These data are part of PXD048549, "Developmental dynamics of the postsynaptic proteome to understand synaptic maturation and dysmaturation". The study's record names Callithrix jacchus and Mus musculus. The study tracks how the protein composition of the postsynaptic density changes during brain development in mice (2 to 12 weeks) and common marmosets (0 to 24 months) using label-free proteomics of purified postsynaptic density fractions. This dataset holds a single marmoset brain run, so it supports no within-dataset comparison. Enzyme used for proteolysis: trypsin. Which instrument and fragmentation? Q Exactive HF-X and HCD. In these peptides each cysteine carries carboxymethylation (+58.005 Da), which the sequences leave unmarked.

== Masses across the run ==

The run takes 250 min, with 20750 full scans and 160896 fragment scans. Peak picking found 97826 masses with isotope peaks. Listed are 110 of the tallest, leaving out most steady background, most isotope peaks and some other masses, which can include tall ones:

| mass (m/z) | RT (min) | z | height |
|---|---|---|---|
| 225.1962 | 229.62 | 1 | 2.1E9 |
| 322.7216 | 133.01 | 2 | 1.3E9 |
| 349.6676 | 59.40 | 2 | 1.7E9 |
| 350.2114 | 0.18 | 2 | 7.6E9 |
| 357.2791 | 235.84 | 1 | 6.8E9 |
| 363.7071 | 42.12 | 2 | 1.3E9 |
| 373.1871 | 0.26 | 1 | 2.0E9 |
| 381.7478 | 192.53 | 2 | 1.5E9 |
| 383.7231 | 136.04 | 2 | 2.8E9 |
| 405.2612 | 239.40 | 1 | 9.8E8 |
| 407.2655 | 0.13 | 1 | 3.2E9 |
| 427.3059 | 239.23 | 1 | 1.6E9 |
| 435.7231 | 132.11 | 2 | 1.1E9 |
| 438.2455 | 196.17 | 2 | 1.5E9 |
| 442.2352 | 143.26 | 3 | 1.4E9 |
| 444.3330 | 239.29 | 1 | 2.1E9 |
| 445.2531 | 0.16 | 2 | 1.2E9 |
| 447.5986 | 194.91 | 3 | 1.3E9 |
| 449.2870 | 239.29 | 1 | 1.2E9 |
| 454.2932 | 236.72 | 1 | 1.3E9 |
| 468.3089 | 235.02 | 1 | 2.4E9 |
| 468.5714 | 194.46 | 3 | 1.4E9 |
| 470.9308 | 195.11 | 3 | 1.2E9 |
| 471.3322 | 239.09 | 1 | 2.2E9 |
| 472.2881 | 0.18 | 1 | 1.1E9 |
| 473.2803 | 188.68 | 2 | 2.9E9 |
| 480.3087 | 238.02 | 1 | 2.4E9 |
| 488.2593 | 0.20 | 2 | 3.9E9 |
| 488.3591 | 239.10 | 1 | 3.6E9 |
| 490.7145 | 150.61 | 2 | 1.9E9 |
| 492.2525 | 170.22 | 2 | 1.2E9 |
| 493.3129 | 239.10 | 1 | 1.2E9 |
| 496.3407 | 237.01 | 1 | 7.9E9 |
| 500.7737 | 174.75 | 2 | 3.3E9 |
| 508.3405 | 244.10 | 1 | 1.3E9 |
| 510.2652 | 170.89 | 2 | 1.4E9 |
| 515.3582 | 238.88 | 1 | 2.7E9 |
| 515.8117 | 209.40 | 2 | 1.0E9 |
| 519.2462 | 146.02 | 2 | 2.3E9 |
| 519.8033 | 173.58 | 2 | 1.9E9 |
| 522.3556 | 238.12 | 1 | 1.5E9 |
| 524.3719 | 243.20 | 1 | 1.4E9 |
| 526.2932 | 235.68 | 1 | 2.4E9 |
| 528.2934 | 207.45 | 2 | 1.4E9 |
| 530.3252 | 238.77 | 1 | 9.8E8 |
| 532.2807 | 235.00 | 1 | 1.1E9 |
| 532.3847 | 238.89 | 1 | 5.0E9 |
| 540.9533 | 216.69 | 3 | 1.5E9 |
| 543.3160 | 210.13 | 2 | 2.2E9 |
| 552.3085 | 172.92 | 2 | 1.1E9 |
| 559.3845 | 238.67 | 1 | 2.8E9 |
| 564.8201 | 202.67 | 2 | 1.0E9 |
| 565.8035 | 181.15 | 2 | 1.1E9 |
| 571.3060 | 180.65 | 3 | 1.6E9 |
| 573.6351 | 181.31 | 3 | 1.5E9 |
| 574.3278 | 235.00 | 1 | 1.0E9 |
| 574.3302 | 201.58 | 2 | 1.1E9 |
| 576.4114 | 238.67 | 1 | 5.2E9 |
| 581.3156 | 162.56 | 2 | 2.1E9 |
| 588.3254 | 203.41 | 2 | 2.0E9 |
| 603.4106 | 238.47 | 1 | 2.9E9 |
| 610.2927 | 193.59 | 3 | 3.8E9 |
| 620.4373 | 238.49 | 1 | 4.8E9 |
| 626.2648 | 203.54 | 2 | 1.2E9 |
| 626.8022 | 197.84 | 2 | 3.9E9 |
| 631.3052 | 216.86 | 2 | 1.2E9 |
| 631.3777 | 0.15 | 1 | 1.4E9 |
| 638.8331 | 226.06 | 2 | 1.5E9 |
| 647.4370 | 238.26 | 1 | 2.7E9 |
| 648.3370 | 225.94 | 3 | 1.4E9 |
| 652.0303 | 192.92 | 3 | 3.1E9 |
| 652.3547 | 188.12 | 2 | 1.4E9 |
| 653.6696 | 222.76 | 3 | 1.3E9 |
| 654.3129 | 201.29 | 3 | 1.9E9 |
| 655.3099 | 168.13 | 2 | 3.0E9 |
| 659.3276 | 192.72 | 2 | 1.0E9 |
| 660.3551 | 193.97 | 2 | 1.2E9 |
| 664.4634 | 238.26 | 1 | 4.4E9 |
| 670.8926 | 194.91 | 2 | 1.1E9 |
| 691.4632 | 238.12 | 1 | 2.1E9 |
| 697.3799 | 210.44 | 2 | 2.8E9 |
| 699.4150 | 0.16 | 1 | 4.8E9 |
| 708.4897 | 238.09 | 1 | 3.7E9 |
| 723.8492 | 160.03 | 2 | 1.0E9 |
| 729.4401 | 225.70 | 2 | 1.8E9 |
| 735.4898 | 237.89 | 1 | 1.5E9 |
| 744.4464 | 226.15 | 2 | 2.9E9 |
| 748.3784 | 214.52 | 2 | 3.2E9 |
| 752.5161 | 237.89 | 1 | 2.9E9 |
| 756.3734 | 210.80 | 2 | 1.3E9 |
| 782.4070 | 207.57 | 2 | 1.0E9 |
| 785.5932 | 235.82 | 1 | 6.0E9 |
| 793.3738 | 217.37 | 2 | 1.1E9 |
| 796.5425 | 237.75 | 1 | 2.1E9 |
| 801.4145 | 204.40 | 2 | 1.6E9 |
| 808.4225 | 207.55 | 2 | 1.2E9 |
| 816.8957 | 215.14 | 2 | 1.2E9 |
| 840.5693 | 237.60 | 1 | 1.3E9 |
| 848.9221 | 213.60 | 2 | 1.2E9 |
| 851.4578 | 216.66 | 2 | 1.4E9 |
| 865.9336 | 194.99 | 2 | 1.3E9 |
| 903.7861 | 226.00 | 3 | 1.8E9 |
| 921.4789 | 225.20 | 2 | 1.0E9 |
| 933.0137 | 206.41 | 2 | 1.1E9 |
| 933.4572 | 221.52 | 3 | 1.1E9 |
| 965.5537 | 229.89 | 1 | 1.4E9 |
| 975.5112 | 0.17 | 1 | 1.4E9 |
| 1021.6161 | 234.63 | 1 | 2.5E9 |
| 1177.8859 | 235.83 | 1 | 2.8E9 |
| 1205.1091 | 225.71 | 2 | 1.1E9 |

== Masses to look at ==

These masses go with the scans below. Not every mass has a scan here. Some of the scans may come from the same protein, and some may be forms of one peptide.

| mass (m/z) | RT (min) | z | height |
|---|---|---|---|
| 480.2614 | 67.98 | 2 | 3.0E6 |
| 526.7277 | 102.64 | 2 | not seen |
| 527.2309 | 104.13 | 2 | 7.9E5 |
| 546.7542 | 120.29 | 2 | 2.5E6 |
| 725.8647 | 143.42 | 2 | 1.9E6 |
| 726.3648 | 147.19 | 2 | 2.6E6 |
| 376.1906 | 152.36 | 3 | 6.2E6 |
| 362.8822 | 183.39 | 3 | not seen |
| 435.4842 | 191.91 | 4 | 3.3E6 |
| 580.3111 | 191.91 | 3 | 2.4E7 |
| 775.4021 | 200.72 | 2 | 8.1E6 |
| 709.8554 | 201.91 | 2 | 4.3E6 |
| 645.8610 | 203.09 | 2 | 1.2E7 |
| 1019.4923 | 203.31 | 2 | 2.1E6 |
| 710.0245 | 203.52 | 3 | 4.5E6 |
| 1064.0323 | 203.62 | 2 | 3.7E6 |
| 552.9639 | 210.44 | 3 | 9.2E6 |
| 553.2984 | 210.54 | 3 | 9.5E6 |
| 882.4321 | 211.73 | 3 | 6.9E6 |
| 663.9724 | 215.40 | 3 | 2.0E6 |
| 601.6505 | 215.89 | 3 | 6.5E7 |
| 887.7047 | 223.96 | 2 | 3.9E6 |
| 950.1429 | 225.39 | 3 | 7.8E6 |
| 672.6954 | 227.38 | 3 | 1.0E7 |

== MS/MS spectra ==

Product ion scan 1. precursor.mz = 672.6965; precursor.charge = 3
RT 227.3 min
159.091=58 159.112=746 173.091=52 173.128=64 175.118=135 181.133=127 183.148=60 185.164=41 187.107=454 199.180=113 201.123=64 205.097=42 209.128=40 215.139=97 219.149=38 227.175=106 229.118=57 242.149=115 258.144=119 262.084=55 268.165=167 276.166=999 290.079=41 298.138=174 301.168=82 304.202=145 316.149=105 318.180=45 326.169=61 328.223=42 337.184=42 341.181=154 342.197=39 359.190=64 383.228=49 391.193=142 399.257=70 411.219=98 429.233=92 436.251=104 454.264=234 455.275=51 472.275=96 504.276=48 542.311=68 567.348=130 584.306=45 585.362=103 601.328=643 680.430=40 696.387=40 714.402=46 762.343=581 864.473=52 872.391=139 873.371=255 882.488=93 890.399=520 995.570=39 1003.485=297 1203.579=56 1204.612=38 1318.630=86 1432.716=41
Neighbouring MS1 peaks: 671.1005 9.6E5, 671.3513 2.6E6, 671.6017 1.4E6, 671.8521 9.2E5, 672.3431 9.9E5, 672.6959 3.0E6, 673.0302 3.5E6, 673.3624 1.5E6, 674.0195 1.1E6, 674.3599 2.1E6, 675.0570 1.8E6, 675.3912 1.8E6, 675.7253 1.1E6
Best candidate: SVATLILDSLLQCPIDTR 0.50; SVATLILDSLIQCPIDTR 0.50
From: Actin-related protein 10 (ACTR10, F7I3K4)
Explained peaks, assuming the first: 159.112 (a2) | 173.091 (internal AT) | 173.128 (internal SL-CO) | 175.118 (y1) | 187.107 (b2) | 199.180 (internal LI-CO) | 201.123 (internal SL) | 215.139 (internal TL) | 227.175 (internal LI) | 229.118 (internal LD) | 242.149 (internal LQ) | 258.144 (b3) | 262.084 (internal QC-CO) | 276.166 (y2) | 290.079 (internal QC) | 298.138 (internal LDS-H2O) | 301.168 (y5 2+) | 316.149 (internal LDS) | 326.169 (internal PID) | 328.223 (internal TLI) | 341.181 (b4-H2O) | 359.190 (b4) | 391.193 (y3) | 399.257 (internal ATLI) | 429.233 (internal ILDS) | 454.264 (b5-H2O) | 472.275 (b5) | 504.276 (y4) | 567.348 (b6-H2O) | 584.306 (y5-NH3) | 585.362 (b6) | 601.328 (y5) | 680.430 (b7-H2O) | 762.343 (y6) | 872.391 (y7-H2O) | 873.371 (y7-NH3) | 882.488 (b9-H2O) | 890.399 (y7) | 995.570 (b10-H2O) | 1003.485 (y8) | 1318.630 (y11)

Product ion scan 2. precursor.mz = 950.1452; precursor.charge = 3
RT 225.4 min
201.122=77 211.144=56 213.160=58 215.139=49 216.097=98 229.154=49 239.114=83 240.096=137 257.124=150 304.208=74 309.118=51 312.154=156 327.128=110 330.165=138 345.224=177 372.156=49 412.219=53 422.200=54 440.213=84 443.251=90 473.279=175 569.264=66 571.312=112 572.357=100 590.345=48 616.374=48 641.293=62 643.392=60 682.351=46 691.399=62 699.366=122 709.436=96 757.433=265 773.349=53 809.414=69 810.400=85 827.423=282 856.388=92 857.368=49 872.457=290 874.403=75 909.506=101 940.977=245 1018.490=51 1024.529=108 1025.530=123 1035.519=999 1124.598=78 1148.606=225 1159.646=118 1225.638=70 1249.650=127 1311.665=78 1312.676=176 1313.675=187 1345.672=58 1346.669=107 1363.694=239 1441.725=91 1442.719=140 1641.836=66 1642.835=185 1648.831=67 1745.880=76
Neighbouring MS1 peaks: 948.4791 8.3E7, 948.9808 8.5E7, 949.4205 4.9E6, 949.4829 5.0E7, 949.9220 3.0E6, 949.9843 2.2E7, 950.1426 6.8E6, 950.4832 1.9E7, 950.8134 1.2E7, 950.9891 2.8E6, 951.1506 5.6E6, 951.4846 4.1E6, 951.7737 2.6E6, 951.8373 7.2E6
Best candidate: VTELQQQPLCTSVNTIYDNAVQGLR 0.99
From: Leucine-rich repeat-containing protein 59 (LRRC59, A0A2R8MXV9)
Explained peaks: 201.122 (b2) | 211.144 (internal PL) | 215.139 (internal TI) | 216.097 (internal NT) | 257.124 (internal QQ) | 312.154 (b3-H2O) | 330.165 (b3) | 345.224 (y3) | 372.156 (internal PLC) | 443.251 (b4) | 473.279 (y4) | 571.312 (b5) | 572.357 (y5) | 643.392 (y6) | 682.351 (y12 2+) | 699.366 (b6) | 757.433 (y7) | 809.414 (b7-H2O) | 810.400 (b7-NH3) | 827.423 (b7) | 872.457 (y8) | 1018.490 (y9-NH3) | 1035.519 (y9) | 1148.606 (y10) | 1249.650 (y11) | 1345.672 (y12-H2O) | 1346.669 (y12-NH3) | 1363.694 (y12)

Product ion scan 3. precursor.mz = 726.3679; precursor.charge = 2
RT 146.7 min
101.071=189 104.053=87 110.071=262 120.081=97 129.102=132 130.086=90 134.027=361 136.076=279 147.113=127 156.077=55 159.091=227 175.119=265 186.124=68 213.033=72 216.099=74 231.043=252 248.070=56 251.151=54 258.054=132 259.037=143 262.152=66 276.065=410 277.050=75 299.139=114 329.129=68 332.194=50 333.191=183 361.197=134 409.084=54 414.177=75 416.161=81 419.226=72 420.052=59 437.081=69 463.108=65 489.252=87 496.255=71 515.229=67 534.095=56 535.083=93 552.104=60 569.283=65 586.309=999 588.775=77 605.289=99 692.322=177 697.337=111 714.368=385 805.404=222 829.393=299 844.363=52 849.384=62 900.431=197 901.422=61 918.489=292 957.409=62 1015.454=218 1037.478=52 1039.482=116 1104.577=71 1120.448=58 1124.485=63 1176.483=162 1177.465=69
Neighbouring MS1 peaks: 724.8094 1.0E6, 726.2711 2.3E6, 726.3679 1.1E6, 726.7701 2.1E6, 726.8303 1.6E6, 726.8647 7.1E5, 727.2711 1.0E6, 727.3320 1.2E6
Best candidate: MSQSVIISGESGAGK via the M+1 peak 0.99
From: Unconventional myosin-VI (MYO6, A0A8I3WTU5)
Explained peaks: 101.071 (imm(Q)) | 104.053 (imm(M)) | 129.102 (y1-H2O) | 130.086 (y1-NH3) | 147.113 (y1) | 186.124 (y2-H2O) | 329.129 (b3-H2O) | 332.194 (y4) | 416.161 (b4-H2O) | 419.226 (y5) | 515.229 (b5-H2O) | 605.289 (y7) | 692.322 (y8) | 805.404 (y9) | 918.489 (y10)

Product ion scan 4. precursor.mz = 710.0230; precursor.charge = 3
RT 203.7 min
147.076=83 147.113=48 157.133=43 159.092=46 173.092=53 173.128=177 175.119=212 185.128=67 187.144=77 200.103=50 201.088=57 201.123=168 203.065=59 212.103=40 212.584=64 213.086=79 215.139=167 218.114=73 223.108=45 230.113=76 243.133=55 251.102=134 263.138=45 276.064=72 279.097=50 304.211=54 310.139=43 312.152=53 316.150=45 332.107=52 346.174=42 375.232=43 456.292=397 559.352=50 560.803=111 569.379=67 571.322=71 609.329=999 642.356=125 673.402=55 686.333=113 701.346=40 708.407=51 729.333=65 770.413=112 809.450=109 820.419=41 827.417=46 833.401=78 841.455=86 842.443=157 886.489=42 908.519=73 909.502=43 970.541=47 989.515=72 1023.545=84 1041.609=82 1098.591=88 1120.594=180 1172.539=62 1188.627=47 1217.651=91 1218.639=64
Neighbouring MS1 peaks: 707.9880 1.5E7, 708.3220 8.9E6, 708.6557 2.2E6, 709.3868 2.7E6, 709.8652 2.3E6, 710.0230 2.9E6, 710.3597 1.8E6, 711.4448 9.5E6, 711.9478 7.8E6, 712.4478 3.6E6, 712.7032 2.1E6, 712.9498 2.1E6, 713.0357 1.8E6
Best candidate: IAQSEAELISDEAQADPALR via the M+1 peak 0.90
From: Unconventional myosin-VI (MYO6, A0A8I3WTU5)
Explained peaks: 157.133 (a2) | 175.119 (y1) | 185.128 (b2) | 316.150 (internal ISD) | 332.107 (internal SDE) | 456.292 (y4) | 571.322 (y5) | 642.356 (y6) | 701.346 (a7) | 729.333 (b7) | 770.413 (y7) | 841.455 (y8) | 1172.539 (y11)

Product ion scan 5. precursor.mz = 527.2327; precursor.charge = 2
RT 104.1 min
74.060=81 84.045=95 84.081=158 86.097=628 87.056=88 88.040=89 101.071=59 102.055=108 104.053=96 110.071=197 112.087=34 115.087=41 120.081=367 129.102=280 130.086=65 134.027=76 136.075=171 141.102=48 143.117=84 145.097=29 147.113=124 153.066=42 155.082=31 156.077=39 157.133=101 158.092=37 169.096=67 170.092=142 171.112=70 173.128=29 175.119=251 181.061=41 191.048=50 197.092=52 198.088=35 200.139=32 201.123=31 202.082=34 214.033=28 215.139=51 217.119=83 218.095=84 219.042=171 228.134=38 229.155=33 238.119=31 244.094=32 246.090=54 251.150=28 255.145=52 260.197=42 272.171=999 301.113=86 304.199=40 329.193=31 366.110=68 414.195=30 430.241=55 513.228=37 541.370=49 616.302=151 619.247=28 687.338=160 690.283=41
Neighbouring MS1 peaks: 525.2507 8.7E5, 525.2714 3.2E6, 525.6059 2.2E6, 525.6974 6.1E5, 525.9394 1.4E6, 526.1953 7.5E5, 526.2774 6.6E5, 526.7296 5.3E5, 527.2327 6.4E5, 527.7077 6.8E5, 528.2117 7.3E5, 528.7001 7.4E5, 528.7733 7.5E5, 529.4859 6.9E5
Best candidate: CGFAGETGPR via the M+1 peak 0.90
From: Actin-related protein 10 (ACTR10, F7I3K4)
Explained peaks: 74.060 (imm(T)) | 84.045 (imm(E-H2O)) | 102.055 (imm(E)) | 112.087 (imm(R-NH3)) | 120.081 (imm(F)) | 134.027 (a1) | 158.092 (y1-NH3) | 175.119 (y1) | 191.048 (a2) | 219.042 (b2) | 255.145 (y2-NH3) | 272.171 (y2) | 329.193 (y3) | 366.110 (b3) | 430.241 (y4) | 616.302 (y6) | 687.338 (y7)

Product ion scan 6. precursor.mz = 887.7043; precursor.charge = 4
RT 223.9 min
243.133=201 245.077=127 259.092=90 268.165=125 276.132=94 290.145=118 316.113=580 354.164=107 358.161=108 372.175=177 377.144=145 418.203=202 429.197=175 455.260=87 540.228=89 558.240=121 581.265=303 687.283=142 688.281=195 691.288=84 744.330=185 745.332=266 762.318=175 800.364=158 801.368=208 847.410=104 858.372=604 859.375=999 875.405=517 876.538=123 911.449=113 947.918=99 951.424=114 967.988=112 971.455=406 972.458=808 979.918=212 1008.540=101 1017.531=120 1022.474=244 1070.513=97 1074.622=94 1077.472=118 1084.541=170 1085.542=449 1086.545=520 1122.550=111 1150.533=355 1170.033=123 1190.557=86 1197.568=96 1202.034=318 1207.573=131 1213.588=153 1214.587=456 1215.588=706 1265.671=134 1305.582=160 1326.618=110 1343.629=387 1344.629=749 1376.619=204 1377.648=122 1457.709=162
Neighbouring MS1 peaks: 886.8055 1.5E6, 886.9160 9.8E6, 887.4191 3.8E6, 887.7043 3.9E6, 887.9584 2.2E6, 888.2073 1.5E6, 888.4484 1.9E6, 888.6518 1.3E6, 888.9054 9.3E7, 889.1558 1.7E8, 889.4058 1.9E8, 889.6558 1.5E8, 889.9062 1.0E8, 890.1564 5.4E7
Best candidate: AVGNIVTGTDEQTQVVLNCDALSHFPALLTHPK via the M+1 peak 0.60
From: Importin subunit alpha-3 (Kpna4, O35343, Mus musculus), if the peptide is right
Explained peaks: 455.260 (b5) | 876.538 (y8) | 911.449 (y16 2+) | 967.988 (y17 2+) | 1008.540 (y18-H2O 2+) | 1017.531 (y18 2+)

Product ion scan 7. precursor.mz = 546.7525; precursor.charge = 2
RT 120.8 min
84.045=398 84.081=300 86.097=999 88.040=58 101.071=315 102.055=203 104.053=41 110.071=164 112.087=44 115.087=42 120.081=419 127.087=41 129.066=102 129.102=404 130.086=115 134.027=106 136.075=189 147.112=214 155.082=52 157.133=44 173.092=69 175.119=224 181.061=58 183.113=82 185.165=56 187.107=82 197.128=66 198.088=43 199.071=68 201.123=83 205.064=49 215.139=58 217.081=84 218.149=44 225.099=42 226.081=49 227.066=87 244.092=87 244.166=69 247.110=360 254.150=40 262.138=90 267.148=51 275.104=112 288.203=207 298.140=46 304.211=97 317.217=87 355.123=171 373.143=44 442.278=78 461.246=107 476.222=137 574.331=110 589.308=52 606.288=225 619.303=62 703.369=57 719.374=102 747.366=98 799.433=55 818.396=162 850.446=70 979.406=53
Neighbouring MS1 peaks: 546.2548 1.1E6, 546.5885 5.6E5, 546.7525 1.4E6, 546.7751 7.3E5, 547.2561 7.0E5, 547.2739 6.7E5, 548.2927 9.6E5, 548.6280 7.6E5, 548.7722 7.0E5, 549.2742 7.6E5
Best candidate: LCAGASEDIR 0.99
From: Unconventional myosin-VI (MYO6, A0A8I3WTU5)
Explained peaks: 84.045 (imm(E-H2O)) | 86.097 (imm(L/I)) | 88.040 (imm(D)) | 102.055 (imm(E)) | 112.087 (imm(R-NH3)) | 175.119 (y1) | 247.110 (a2) | 275.104 (b2) | 288.203 (y2) | 619.303 (y5) | 747.366 (y7) | 818.396 (y8) | 979.406 (y9)

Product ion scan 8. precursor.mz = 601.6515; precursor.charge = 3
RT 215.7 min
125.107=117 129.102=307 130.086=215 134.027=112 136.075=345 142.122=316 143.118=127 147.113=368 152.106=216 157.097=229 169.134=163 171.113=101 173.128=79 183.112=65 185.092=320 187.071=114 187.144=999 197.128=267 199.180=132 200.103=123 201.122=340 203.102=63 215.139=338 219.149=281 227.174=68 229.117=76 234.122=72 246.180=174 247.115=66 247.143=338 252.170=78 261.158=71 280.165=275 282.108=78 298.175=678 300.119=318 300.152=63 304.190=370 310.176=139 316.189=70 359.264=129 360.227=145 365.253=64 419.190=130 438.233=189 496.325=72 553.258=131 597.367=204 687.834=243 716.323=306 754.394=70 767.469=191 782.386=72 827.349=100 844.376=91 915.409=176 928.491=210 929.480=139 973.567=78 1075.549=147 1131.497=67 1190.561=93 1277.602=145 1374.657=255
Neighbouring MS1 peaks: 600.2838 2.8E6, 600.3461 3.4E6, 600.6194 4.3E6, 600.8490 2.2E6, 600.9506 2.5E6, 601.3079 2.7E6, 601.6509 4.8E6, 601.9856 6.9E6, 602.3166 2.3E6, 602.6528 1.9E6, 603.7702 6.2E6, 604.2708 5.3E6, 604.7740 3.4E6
Best candidate: LTTLPSDFCGLTHLVK 0.99
From: Leucine-rich repeat-containing protein 59 (LRRC59, A0A2R8MXV9)
Explained peaks: 129.102 (y1-H2O) | 130.086 (y1-NH3) | 147.113 (y1) | 187.144 (a2) | 197.128 (b2-H2O) | 215.139 (b2) | 246.180 (y2) | 282.108 (internal PSD-H2O) | 298.175 (b3-H2O) | 300.119 (internal PSD) | 316.189 (b3) | 359.264 (y3) | 496.325 (y4) | 597.367 (y5) | 687.834 (y12 2+) | 767.469 (y7) | 928.491 (y8) | 1075.549 (y9) | 1277.602 (y11) | 1374.657 (y12)

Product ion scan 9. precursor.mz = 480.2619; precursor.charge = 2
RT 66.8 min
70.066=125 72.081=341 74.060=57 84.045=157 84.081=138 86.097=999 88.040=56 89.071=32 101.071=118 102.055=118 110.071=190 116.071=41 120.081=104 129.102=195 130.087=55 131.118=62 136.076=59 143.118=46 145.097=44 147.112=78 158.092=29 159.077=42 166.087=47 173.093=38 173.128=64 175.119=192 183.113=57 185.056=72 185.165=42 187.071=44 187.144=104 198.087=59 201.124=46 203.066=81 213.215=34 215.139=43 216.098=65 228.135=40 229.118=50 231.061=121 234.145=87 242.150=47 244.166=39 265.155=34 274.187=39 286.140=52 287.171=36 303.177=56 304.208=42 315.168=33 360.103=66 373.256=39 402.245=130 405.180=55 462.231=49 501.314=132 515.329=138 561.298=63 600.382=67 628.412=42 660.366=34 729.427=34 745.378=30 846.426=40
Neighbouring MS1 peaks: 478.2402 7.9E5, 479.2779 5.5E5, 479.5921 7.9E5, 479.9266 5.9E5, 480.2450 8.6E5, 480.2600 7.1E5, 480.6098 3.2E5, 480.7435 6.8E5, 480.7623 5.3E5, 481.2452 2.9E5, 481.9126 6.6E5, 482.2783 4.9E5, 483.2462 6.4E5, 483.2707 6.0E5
Best candidate: TEENIVVR 0.35; TIIVEDNR 0.30
Explained peaks, assuming the first: 72.081 (imm(V)) | 74.060 (a1) | 84.045 (imm(E-H2O)) | 86.097 (imm(L/I)) | 102.055 (imm(E)) | 158.092 (y1-NH3) | 175.119 (y1) | 274.187 (y2) | 373.256 (y3) | 600.382 (y5) | 729.427 (y6)

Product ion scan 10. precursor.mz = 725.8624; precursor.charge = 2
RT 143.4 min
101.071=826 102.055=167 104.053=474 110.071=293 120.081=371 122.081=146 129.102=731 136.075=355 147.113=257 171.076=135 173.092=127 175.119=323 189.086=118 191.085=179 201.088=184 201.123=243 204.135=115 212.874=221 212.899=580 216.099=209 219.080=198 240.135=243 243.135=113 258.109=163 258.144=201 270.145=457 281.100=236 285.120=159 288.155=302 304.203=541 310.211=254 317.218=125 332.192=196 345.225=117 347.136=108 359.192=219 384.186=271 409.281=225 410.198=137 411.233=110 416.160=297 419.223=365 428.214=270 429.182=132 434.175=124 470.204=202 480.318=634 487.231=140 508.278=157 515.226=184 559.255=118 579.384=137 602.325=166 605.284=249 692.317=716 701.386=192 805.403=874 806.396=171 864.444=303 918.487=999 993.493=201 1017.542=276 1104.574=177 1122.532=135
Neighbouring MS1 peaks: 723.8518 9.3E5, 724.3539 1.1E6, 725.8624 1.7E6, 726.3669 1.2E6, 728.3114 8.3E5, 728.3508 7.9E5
Best candidate: MSQSVIISGESGAGK 0.99
From: Unconventional myosin-VI (MYO6, A0A8I3WTU5)
Explained peaks: 101.071 (imm(Q)) | 102.055 (imm(E)) | 104.053 (imm(M)) | 129.102 (y1-H2O) | 147.113 (y1) | 191.085 (a2) | 204.135 (y2) | 219.080 (b2) | 258.144 (y3-NH3) | 332.192 (y4) | 347.136 (b3) | 416.160 (b4-H2O) | 419.223 (y5) | 434.175 (b4) | 515.226 (b5-H2O) | 605.284 (y7) | 692.317 (y8) | 805.403 (y9) | 918.487 (y10) | 1017.542 (y11) | 1104.574 (y12)

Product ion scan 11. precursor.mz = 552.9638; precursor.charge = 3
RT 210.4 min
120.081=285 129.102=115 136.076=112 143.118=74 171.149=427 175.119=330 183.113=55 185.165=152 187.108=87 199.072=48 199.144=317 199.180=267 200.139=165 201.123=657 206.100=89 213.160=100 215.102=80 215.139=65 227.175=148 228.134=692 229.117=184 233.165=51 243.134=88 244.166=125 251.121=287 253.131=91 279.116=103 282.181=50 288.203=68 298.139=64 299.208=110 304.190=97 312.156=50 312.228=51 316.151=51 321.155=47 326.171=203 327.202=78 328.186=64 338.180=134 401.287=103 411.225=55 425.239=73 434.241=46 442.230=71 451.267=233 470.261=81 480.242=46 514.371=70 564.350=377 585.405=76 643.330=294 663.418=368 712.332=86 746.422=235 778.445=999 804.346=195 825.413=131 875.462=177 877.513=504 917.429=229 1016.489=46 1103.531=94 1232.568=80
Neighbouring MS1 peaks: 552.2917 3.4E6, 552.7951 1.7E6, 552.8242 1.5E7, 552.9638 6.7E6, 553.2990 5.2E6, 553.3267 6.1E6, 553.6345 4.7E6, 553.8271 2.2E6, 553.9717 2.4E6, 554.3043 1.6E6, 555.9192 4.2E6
Best candidate: VVIIESVLCPSHFR 0.99
From: Actin-related protein 10 (ACTR10, F7I3K4)
Explained peaks: 120.081 (imm(F)) | 171.149 (a2) | 175.119 (y1) | 199.144 (b2) | 298.139 (internal ESV-H2O) | 312.228 (b3) | 316.151 (internal ESV) | 643.330 (y5) | 804.346 (y6) | 917.429 (y7) | 1016.489 (y8) | 1103.531 (y9) | 1232.568 (y10)
Likely also present: GGIVDVILYR (2+), giving 228.134 (b3) | 327.202 (b4) | 338.180 (y2) | 442.230 (b5) | 451.267 (y3) | 564.350 (y4) | 663.418 (y5) | 778.445 (y6) | 877.513 (y7)

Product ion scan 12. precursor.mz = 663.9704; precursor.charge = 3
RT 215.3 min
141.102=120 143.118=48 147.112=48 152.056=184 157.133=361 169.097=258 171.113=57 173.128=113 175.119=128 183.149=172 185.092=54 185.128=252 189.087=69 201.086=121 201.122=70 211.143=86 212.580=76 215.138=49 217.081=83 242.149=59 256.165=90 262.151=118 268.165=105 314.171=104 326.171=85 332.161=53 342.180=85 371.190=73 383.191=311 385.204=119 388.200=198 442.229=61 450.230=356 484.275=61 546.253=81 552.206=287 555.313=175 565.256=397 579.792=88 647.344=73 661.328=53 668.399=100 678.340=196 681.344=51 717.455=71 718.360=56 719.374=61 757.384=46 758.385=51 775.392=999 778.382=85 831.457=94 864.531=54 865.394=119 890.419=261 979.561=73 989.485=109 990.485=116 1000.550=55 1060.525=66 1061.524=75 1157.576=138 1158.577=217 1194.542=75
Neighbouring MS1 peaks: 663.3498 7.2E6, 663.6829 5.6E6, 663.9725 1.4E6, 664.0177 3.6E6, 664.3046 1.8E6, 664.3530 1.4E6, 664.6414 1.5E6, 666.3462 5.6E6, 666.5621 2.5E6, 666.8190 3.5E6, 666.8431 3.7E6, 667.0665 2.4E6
Best candidate: NNDALHMSLESLICESR 0.90
From: Unconventional myosin-VI (MYO6, A0A8I3WTU5)
Explained peaks: 175.119 (y1) | 262.151 (y2) | 552.206 (y4) | 778.382 (y6)

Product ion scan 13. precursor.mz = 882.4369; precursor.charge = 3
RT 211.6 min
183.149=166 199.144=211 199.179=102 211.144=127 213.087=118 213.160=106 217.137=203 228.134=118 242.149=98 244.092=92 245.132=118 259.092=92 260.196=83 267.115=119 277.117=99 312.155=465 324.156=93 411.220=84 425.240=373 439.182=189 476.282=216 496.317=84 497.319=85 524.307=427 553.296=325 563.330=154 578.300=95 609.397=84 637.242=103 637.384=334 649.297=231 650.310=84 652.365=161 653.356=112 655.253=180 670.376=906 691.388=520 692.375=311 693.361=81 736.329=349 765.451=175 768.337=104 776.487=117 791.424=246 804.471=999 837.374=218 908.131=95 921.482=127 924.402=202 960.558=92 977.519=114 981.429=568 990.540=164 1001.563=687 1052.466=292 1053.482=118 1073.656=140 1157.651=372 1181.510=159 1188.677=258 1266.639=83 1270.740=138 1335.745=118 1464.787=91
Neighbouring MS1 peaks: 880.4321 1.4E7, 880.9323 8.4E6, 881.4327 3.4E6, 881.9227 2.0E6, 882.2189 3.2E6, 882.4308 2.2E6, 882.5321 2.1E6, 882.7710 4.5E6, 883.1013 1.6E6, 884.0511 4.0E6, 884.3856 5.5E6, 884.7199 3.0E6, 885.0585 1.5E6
Best candidate: VVAGVLHLGNIDFEEAGSTSGGCNLK 0.99
From: Unconventional myosin-VI (MYO6, A0A8I3WTU5)
Explained peaks: 199.144 (b2) | 228.134 (internal VAG) | 260.196 (y2) | 649.297 (y6) | 736.329 (y7) | 837.374 (y8) | 924.402 (y9) | 960.558 (b10) | 981.429 (y10) | 1052.466 (y11) | 1073.656 (b11) | 1181.510 (y12) | 1188.677 (b12) | 1335.745 (b13) | 1464.787 (b14)
Likely also present: LIQHAQIPPEDSEIITNM[Oxidation]AHLGVPIVTDSTLR (4+), giving 476.282 (y4) | 563.330 (b5) | 691.388 (b6) | 791.424 (y7) | 804.471 (b7) | 1001.563 (y9) | 1157.651 (y11) | 1270.740 (y12)

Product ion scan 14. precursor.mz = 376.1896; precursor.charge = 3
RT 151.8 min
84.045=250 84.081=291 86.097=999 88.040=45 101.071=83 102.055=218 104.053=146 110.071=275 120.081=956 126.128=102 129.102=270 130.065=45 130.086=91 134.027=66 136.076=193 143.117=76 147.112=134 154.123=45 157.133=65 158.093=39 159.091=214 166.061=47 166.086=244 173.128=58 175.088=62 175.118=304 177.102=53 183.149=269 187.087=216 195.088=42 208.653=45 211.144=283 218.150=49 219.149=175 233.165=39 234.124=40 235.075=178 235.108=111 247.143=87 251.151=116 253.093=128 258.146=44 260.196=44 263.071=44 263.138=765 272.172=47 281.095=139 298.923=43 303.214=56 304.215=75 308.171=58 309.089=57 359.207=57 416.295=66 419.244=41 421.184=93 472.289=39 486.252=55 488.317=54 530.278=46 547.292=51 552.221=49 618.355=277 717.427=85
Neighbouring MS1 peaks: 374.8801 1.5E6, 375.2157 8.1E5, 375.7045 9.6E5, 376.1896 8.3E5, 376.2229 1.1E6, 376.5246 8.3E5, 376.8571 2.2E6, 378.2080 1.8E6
Best candidate: TCFVSDLKR 0.99
From: Actin-related protein 10 (ACTR10, F7I3K4)
Explained peaks: 84.081 (imm(K-NH3)) | 86.097 (imm(L/I)) | 88.040 (imm(D)) | 120.081 (imm(F)) | 158.093 (y1-NH3) | 175.118 (y1) | 208.653 (y3 2+) | 235.075 (a2) | 263.071 (b2) | 303.214 (y2) | 416.295 (y3) | 618.355 (y5) | 717.427 (y6)

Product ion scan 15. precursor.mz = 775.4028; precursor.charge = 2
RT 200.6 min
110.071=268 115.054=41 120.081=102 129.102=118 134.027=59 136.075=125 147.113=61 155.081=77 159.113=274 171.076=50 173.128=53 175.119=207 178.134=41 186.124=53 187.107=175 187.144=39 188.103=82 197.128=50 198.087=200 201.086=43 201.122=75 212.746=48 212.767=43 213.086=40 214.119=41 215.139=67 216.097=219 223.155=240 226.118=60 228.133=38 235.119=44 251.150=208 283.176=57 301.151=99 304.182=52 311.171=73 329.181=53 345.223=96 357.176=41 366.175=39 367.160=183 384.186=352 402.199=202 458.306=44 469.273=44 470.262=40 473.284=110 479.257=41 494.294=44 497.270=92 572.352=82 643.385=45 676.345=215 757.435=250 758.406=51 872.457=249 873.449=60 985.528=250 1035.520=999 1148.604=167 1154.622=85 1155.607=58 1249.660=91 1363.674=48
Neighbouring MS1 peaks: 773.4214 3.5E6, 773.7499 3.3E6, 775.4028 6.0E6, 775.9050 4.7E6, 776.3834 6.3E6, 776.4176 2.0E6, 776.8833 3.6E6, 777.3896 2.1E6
Relative to scan 2, this peptide measures about 1298.62 Da lighter. The peaks in common include scan 2's y5, y6, y7, y8, y9, y10, y11 and y12.
Best candidate: SVNTIYDNAVQGLR 0.99
From: Leucine-rich repeat-containing protein 59 (LRRC59, A0A2R8MXV9)
Explained peaks: 136.075 (imm(Y)) | 159.113 (a2) | 175.119 (y1) | 186.124 (internal VN-CO) | 187.107 (b2) | 187.144 (internal TI-CO) | 188.103 (internal NT-CO) | 197.128 (internal TI-H2O) | 198.087 (internal NT-H2O) | 214.119 (internal VN) | 215.139 (internal TI) | 216.097 (internal NT) | 228.133 (internal VQ) | 301.151 (b3) | 311.171 (internal NTI-H2O) | 329.181 (internal NTI) | 345.223 (y3) | 384.186 (b4-H2O) | 402.199 (b4) | 473.284 (y4) | 497.270 (b5-H2O) | 572.352 (y5) | 643.385 (y6) | 757.435 (y7) | 872.457 (y8) | 1035.520 (y9) | 1148.604 (y10) | 1249.660 (y11) | 1363.674 (y12)

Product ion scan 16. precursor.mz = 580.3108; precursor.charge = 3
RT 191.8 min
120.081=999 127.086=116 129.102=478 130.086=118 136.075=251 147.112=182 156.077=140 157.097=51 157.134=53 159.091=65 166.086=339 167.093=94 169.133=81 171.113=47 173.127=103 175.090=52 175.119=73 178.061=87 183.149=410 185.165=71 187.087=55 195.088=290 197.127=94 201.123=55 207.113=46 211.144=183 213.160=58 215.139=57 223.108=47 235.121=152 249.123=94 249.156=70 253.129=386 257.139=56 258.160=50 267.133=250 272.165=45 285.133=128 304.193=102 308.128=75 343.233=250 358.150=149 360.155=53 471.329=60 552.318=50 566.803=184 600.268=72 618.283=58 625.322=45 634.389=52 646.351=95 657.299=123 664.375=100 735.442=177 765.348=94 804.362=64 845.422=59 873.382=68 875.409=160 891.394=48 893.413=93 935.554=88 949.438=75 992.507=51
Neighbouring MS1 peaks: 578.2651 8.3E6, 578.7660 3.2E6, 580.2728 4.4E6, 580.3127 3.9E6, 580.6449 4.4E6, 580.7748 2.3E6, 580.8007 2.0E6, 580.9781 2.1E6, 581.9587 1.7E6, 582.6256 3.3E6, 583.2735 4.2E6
Best candidate: GHYLGEFSITYKPVK 0.99
From: Small ribosomal subunit protein uS19 (Rps15, P62843, Mus musculus)
Explained peaks: 120.081 (imm(F)) | 129.102 (y1-H2O) | 130.086 (y1-NH3) | 136.075 (imm(Y)) | 147.112 (y1) | 167.093 (a2) | 195.088 (b2) | 343.233 (y3) | 358.150 (b3) | 471.329 (y4) | 634.389 (y5) | 657.299 (b6) | 735.442 (y6) | 804.362 (b7) | 873.382 (b8-H2O) | 891.394 (b8) | 935.554 (y8)

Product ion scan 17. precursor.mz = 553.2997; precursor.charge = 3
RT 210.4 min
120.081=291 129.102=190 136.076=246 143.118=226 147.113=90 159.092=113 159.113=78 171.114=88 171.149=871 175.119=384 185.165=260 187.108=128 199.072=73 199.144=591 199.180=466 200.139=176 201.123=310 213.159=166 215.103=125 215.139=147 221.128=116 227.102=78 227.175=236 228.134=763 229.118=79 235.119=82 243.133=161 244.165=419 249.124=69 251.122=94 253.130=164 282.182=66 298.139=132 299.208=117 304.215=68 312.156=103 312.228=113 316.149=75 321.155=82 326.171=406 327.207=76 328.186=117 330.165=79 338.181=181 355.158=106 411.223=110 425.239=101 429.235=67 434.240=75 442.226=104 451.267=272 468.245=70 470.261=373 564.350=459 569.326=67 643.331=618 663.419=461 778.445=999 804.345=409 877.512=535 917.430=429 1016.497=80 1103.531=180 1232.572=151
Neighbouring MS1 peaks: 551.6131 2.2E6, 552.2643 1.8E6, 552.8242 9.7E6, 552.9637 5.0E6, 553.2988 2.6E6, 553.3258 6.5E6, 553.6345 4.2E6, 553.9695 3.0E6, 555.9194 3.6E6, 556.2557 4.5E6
Best candidate: VVIIESVLCPSHFR via the M+1 peak 0.99
From: Actin-related protein 10 (ACTR10, F7I3K4)
Explained peaks: 120.081 (imm(F)) | 171.149 (a2) | 175.119 (y1) | 199.144 (b2) | 298.139 (internal ESV-H2O) | 312.156 (internal IES-H2O) | 312.228 (b3) | 316.149 (internal ESV) | 330.165 (internal IES) | 429.235 (internal IESV) | 643.331 (y5) | 804.345 (y6) | 917.430 (y7) | 1016.497 (y8) | 1103.531 (y9) | 1232.572 (y10)

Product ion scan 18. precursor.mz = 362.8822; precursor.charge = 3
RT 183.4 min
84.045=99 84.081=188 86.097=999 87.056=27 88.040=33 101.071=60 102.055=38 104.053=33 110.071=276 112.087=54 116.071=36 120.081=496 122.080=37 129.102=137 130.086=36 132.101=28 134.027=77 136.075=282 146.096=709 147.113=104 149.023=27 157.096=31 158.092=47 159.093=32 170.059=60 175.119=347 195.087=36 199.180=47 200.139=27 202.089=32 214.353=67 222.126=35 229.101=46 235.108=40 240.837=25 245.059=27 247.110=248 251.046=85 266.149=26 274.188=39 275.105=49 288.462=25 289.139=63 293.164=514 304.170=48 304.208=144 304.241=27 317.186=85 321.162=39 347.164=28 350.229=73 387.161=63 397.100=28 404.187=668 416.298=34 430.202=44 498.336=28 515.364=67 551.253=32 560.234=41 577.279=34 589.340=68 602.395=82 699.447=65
Best candidate: CIIPSVIKR 0.99
From: Actin-related protein 10 (ACTR10, F7I3K4)
Explained peaks: 84.081 (imm(K-NH3)) | 86.097 (imm(L/I)) | 112.087 (imm(R-NH3)) | 134.027 (a1) | 158.092 (y1-NH3) | 175.119 (y1) | 200.139 (y3-NH3 2+) | 247.110 (a2) | 275.105 (b2) | 350.229 (y6 2+) | 416.298 (y3) | 498.336 (y4-NH3) | 515.364 (y4) | 602.395 (y5) | 699.447 (y6)

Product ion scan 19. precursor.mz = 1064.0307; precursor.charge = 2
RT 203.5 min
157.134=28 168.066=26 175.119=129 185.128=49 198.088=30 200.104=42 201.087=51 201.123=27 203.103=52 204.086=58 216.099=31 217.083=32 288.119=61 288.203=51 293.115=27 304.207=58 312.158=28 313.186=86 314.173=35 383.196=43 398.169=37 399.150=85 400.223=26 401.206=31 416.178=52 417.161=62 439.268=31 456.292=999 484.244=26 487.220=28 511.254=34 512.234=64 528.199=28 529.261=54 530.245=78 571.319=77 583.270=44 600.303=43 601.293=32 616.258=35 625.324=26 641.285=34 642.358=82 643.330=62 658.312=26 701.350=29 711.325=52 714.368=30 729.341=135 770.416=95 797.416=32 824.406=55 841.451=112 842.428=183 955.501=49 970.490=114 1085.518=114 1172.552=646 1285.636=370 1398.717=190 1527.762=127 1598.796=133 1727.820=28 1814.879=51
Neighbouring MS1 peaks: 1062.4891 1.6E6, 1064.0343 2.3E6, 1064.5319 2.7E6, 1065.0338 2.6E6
Best candidate: IAQSEAELISDEAQADPALR 0.99
From: Unconventional myosin-VI (MYO6, A0A8I3WTU5)
Explained peaks: 157.134 (a2) | 175.119 (y1) | 185.128 (b2) | 198.088 (internal QS-H2O) | 200.104 (internal AQ) | 201.087 (internal EA) | 201.123 (internal IS) | 216.099 (internal QS) | 217.083 (internal SE) | 288.119 (internal SEA) | 288.203 (y2) | 313.186 (b3) | 314.173 (internal AEL) | 383.196 (b4-NH3) | 400.223 (b4) | 416.178 (internal AQSE) | 417.161 (internal SEAE) | 439.268 (y4-NH3) | 456.292 (y4) | 511.254 (b5-H2O) | 512.234 (b5-NH3) | 529.261 (b5) | 571.319 (y5) | 583.270 (b6-NH3) | 600.303 (b6) | 625.324 (y6-NH3) | 642.358 (y6) | 643.330 (y12 2+) | 701.350 (a7) | 711.325 (b7-H2O) | 729.341 (b7) | 770.416 (y7) | 824.406 (b8-H2O) | 841.451 (y8) | 842.428 (b8) | 955.501 (b9) | 970.490 (y9) | 1085.518 (y10) | 1172.552 (y11) | 1285.636 (y12) | 1398.717 (y13) | 1527.762 (y14) | 1598.796 (y15) | 1727.820 (y16) | 1814.879 (y17)

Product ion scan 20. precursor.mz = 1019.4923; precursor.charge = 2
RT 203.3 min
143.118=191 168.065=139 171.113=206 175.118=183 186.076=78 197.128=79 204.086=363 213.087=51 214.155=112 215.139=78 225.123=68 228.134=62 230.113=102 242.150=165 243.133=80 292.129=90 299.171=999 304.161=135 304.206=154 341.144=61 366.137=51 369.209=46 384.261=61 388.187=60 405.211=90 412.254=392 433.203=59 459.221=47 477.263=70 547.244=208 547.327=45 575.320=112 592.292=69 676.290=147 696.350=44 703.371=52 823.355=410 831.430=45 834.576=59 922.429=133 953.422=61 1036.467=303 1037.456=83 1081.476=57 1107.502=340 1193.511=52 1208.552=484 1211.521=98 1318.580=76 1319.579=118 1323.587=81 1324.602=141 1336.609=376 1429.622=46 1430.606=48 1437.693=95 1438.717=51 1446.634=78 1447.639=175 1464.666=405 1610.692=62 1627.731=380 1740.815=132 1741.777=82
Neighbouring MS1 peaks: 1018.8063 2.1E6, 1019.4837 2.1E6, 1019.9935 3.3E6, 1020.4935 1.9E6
Best candidate: ELETQLLEQCTVDTSAAK via the M+1 peak 0.60
From: Actin-related protein 10 (ACTR10, F7I3K4), if the peptide is right
Explained peaks: 215.139 (a2) | 225.123 (b2-H2O) | 243.133 (b2) | 477.263 (y5) | 592.292 (y6) | 696.350 (b6-H2O) | 953.422 (y9) | 1081.476 (y10) | 1193.511 (y11-NH3) | 1323.587 (y12)

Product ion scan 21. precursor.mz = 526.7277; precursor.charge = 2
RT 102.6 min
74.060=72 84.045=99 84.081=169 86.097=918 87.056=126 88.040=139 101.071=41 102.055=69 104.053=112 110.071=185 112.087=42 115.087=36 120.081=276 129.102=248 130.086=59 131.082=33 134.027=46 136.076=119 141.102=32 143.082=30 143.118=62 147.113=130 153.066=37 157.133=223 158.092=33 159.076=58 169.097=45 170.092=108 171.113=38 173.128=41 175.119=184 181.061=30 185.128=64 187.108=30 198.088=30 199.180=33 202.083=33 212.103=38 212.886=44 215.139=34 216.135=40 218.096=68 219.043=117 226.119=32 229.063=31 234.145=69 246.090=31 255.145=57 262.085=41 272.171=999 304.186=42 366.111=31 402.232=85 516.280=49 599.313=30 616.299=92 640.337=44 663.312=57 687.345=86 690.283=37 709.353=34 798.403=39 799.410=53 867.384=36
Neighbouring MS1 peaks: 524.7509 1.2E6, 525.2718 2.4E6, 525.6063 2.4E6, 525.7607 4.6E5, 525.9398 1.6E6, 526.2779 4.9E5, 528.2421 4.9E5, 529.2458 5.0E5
Best candidate: CGFAGETGPR 0.98
From: Actin-related protein 10 (ACTR10, F7I3K4)
Explained peaks: 74.060 (imm(T)) | 84.045 (imm(E-H2O)) | 102.055 (imm(E)) | 112.087 (imm(R-NH3)) | 120.081 (imm(F)) | 134.027 (a1) | 158.092 (y1-NH3) | 175.119 (y1) | 219.043 (b2) | 255.145 (y2-NH3) | 272.171 (y2) | 366.111 (b3) | 616.299 (y6) | 687.345 (y7)
Likely also present: RPISADSAIM[Oxidation]NPASK (3+), giving 147.113 (y1) | 234.145 (y2) | 402.232 (y4) | 516.280 (y5) | 640.337 (b6) | 663.312 (y6)

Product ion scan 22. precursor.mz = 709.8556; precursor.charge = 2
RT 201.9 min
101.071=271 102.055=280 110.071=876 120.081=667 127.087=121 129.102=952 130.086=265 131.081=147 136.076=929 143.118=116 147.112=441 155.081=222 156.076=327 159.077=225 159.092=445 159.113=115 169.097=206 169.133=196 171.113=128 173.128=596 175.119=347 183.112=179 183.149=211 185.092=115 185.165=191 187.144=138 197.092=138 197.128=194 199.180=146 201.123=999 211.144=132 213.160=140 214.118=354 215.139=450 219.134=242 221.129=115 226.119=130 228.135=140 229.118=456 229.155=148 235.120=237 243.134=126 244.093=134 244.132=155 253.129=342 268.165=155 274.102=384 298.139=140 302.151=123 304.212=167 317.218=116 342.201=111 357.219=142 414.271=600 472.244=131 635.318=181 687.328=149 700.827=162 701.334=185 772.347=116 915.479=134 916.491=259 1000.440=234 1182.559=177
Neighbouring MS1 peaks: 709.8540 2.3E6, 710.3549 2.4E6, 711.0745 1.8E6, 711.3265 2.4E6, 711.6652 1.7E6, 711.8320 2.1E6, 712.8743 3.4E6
Best candidate: DKLDGNELDLSLS 0.70
From: Leucine-rich repeat-containing protein 59 (LRRC59, A0A2R8MXV9), if the peptide is right
Explained peaks: 102.055 (imm(E)) | 201.123 (y2-H2O) | 219.134 (y2) | 226.119 (b2-H2O) | 244.132 (b2) | 357.219 (b3) | 472.244 (b4) | 701.334 (parent-NH3 2+) | 772.347 (b7) | 1000.440 (b9) | 1182.559 (b11-H2O)

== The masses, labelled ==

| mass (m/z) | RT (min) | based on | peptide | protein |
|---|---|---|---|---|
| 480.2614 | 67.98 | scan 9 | TEENIVVR (only a guess) | - |
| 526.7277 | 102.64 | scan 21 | CGFAGETGPR | ACTR10 |
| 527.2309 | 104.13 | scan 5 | CGFAGETGPR via the M+1 peak | ACTR10 |
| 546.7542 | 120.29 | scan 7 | LCAGASEDIR | MYO6 |
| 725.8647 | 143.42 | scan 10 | MSQSVIISGESGAGK | MYO6 |
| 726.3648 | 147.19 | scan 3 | MSQSVIISGESGAGK via the M+1 peak | MYO6 |
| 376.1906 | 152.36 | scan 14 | TCFVSDLKR | ACTR10 |
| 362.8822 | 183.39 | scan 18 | CIIPSVIKR | ACTR10 |
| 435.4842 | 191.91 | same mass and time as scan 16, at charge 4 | GHYLGEFSITYKPVK | Rps15 |
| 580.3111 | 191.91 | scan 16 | GHYLGEFSITYKPVK | Rps15 |
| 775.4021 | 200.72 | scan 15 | SVNTIYDNAVQGLR | LRRC59 |
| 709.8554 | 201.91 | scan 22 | DKLDGNELDLSLS (uncertain) | LRRC59, if the peptide is right |
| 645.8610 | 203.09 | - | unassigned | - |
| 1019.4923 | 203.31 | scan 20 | ELETQLLEQCTVDTSAAK via the M+1 peak (uncertain) | ACTR10, if the peptide is right |
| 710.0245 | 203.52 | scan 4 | IAQSEAELISDEAQADPALR via the M+1 peak | MYO6 |
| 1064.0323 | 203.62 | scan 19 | IAQSEAELISDEAQADPALR | MYO6 |
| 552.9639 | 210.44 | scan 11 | VVIIESVLCPSHFR | ACTR10 |
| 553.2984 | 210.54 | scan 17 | VVIIESVLCPSHFR via the M+1 peak | ACTR10 |
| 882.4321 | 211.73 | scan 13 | VVAGVLHLGNIDFEEAGSTSGGCNLK | MYO6 |
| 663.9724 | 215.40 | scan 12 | NNDALHMSLESLICESR | MYO6 |
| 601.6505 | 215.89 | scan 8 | LTTLPSDFCGLTHLVK | LRRC59 |
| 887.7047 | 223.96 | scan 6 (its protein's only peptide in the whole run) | AVGNIVTGTDEQTQVVLNCDALSHFPALLTHPK via the M+1 peak (uncertain) | Kpna4, if the peptide is right (rests on one peptide) |
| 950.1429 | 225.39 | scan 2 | VTELQQQPLCTSVNTIYDNAVQGLR | LRRC59 |
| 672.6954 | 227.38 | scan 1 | SVATLILDSLLQCPIDTR (I or L uncertain) | ACTR10 |

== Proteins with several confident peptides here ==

- Scans 1, 5, 11, 14, 17, 18 and 21: 5 peptides of Actin-related protein 10 (ACTR10, F7I3K4). These scans cover residues 27-45, 89-102, 214-222 and 279-296 of its 417 residues. Scan 20 may belong here too.
- Scans 2, 8 and 15: 3 peptides of Leucine-rich repeat-containing protein 59 (LRRC59, A0A2R8MXV9). These scans cover residues 51-66 and 268-292 of its 307 residues. Scan 22 may belong here too.
- Scans 3, 4, 7, 10, 12, 13 and 19: 5 peptides of Unconventional myosin-VI (MYO6, A0A8I3WTU5). These scans cover residues 143-157, 251-260, 340-365, 597-613 and 1006-1025 of its 1285 residues.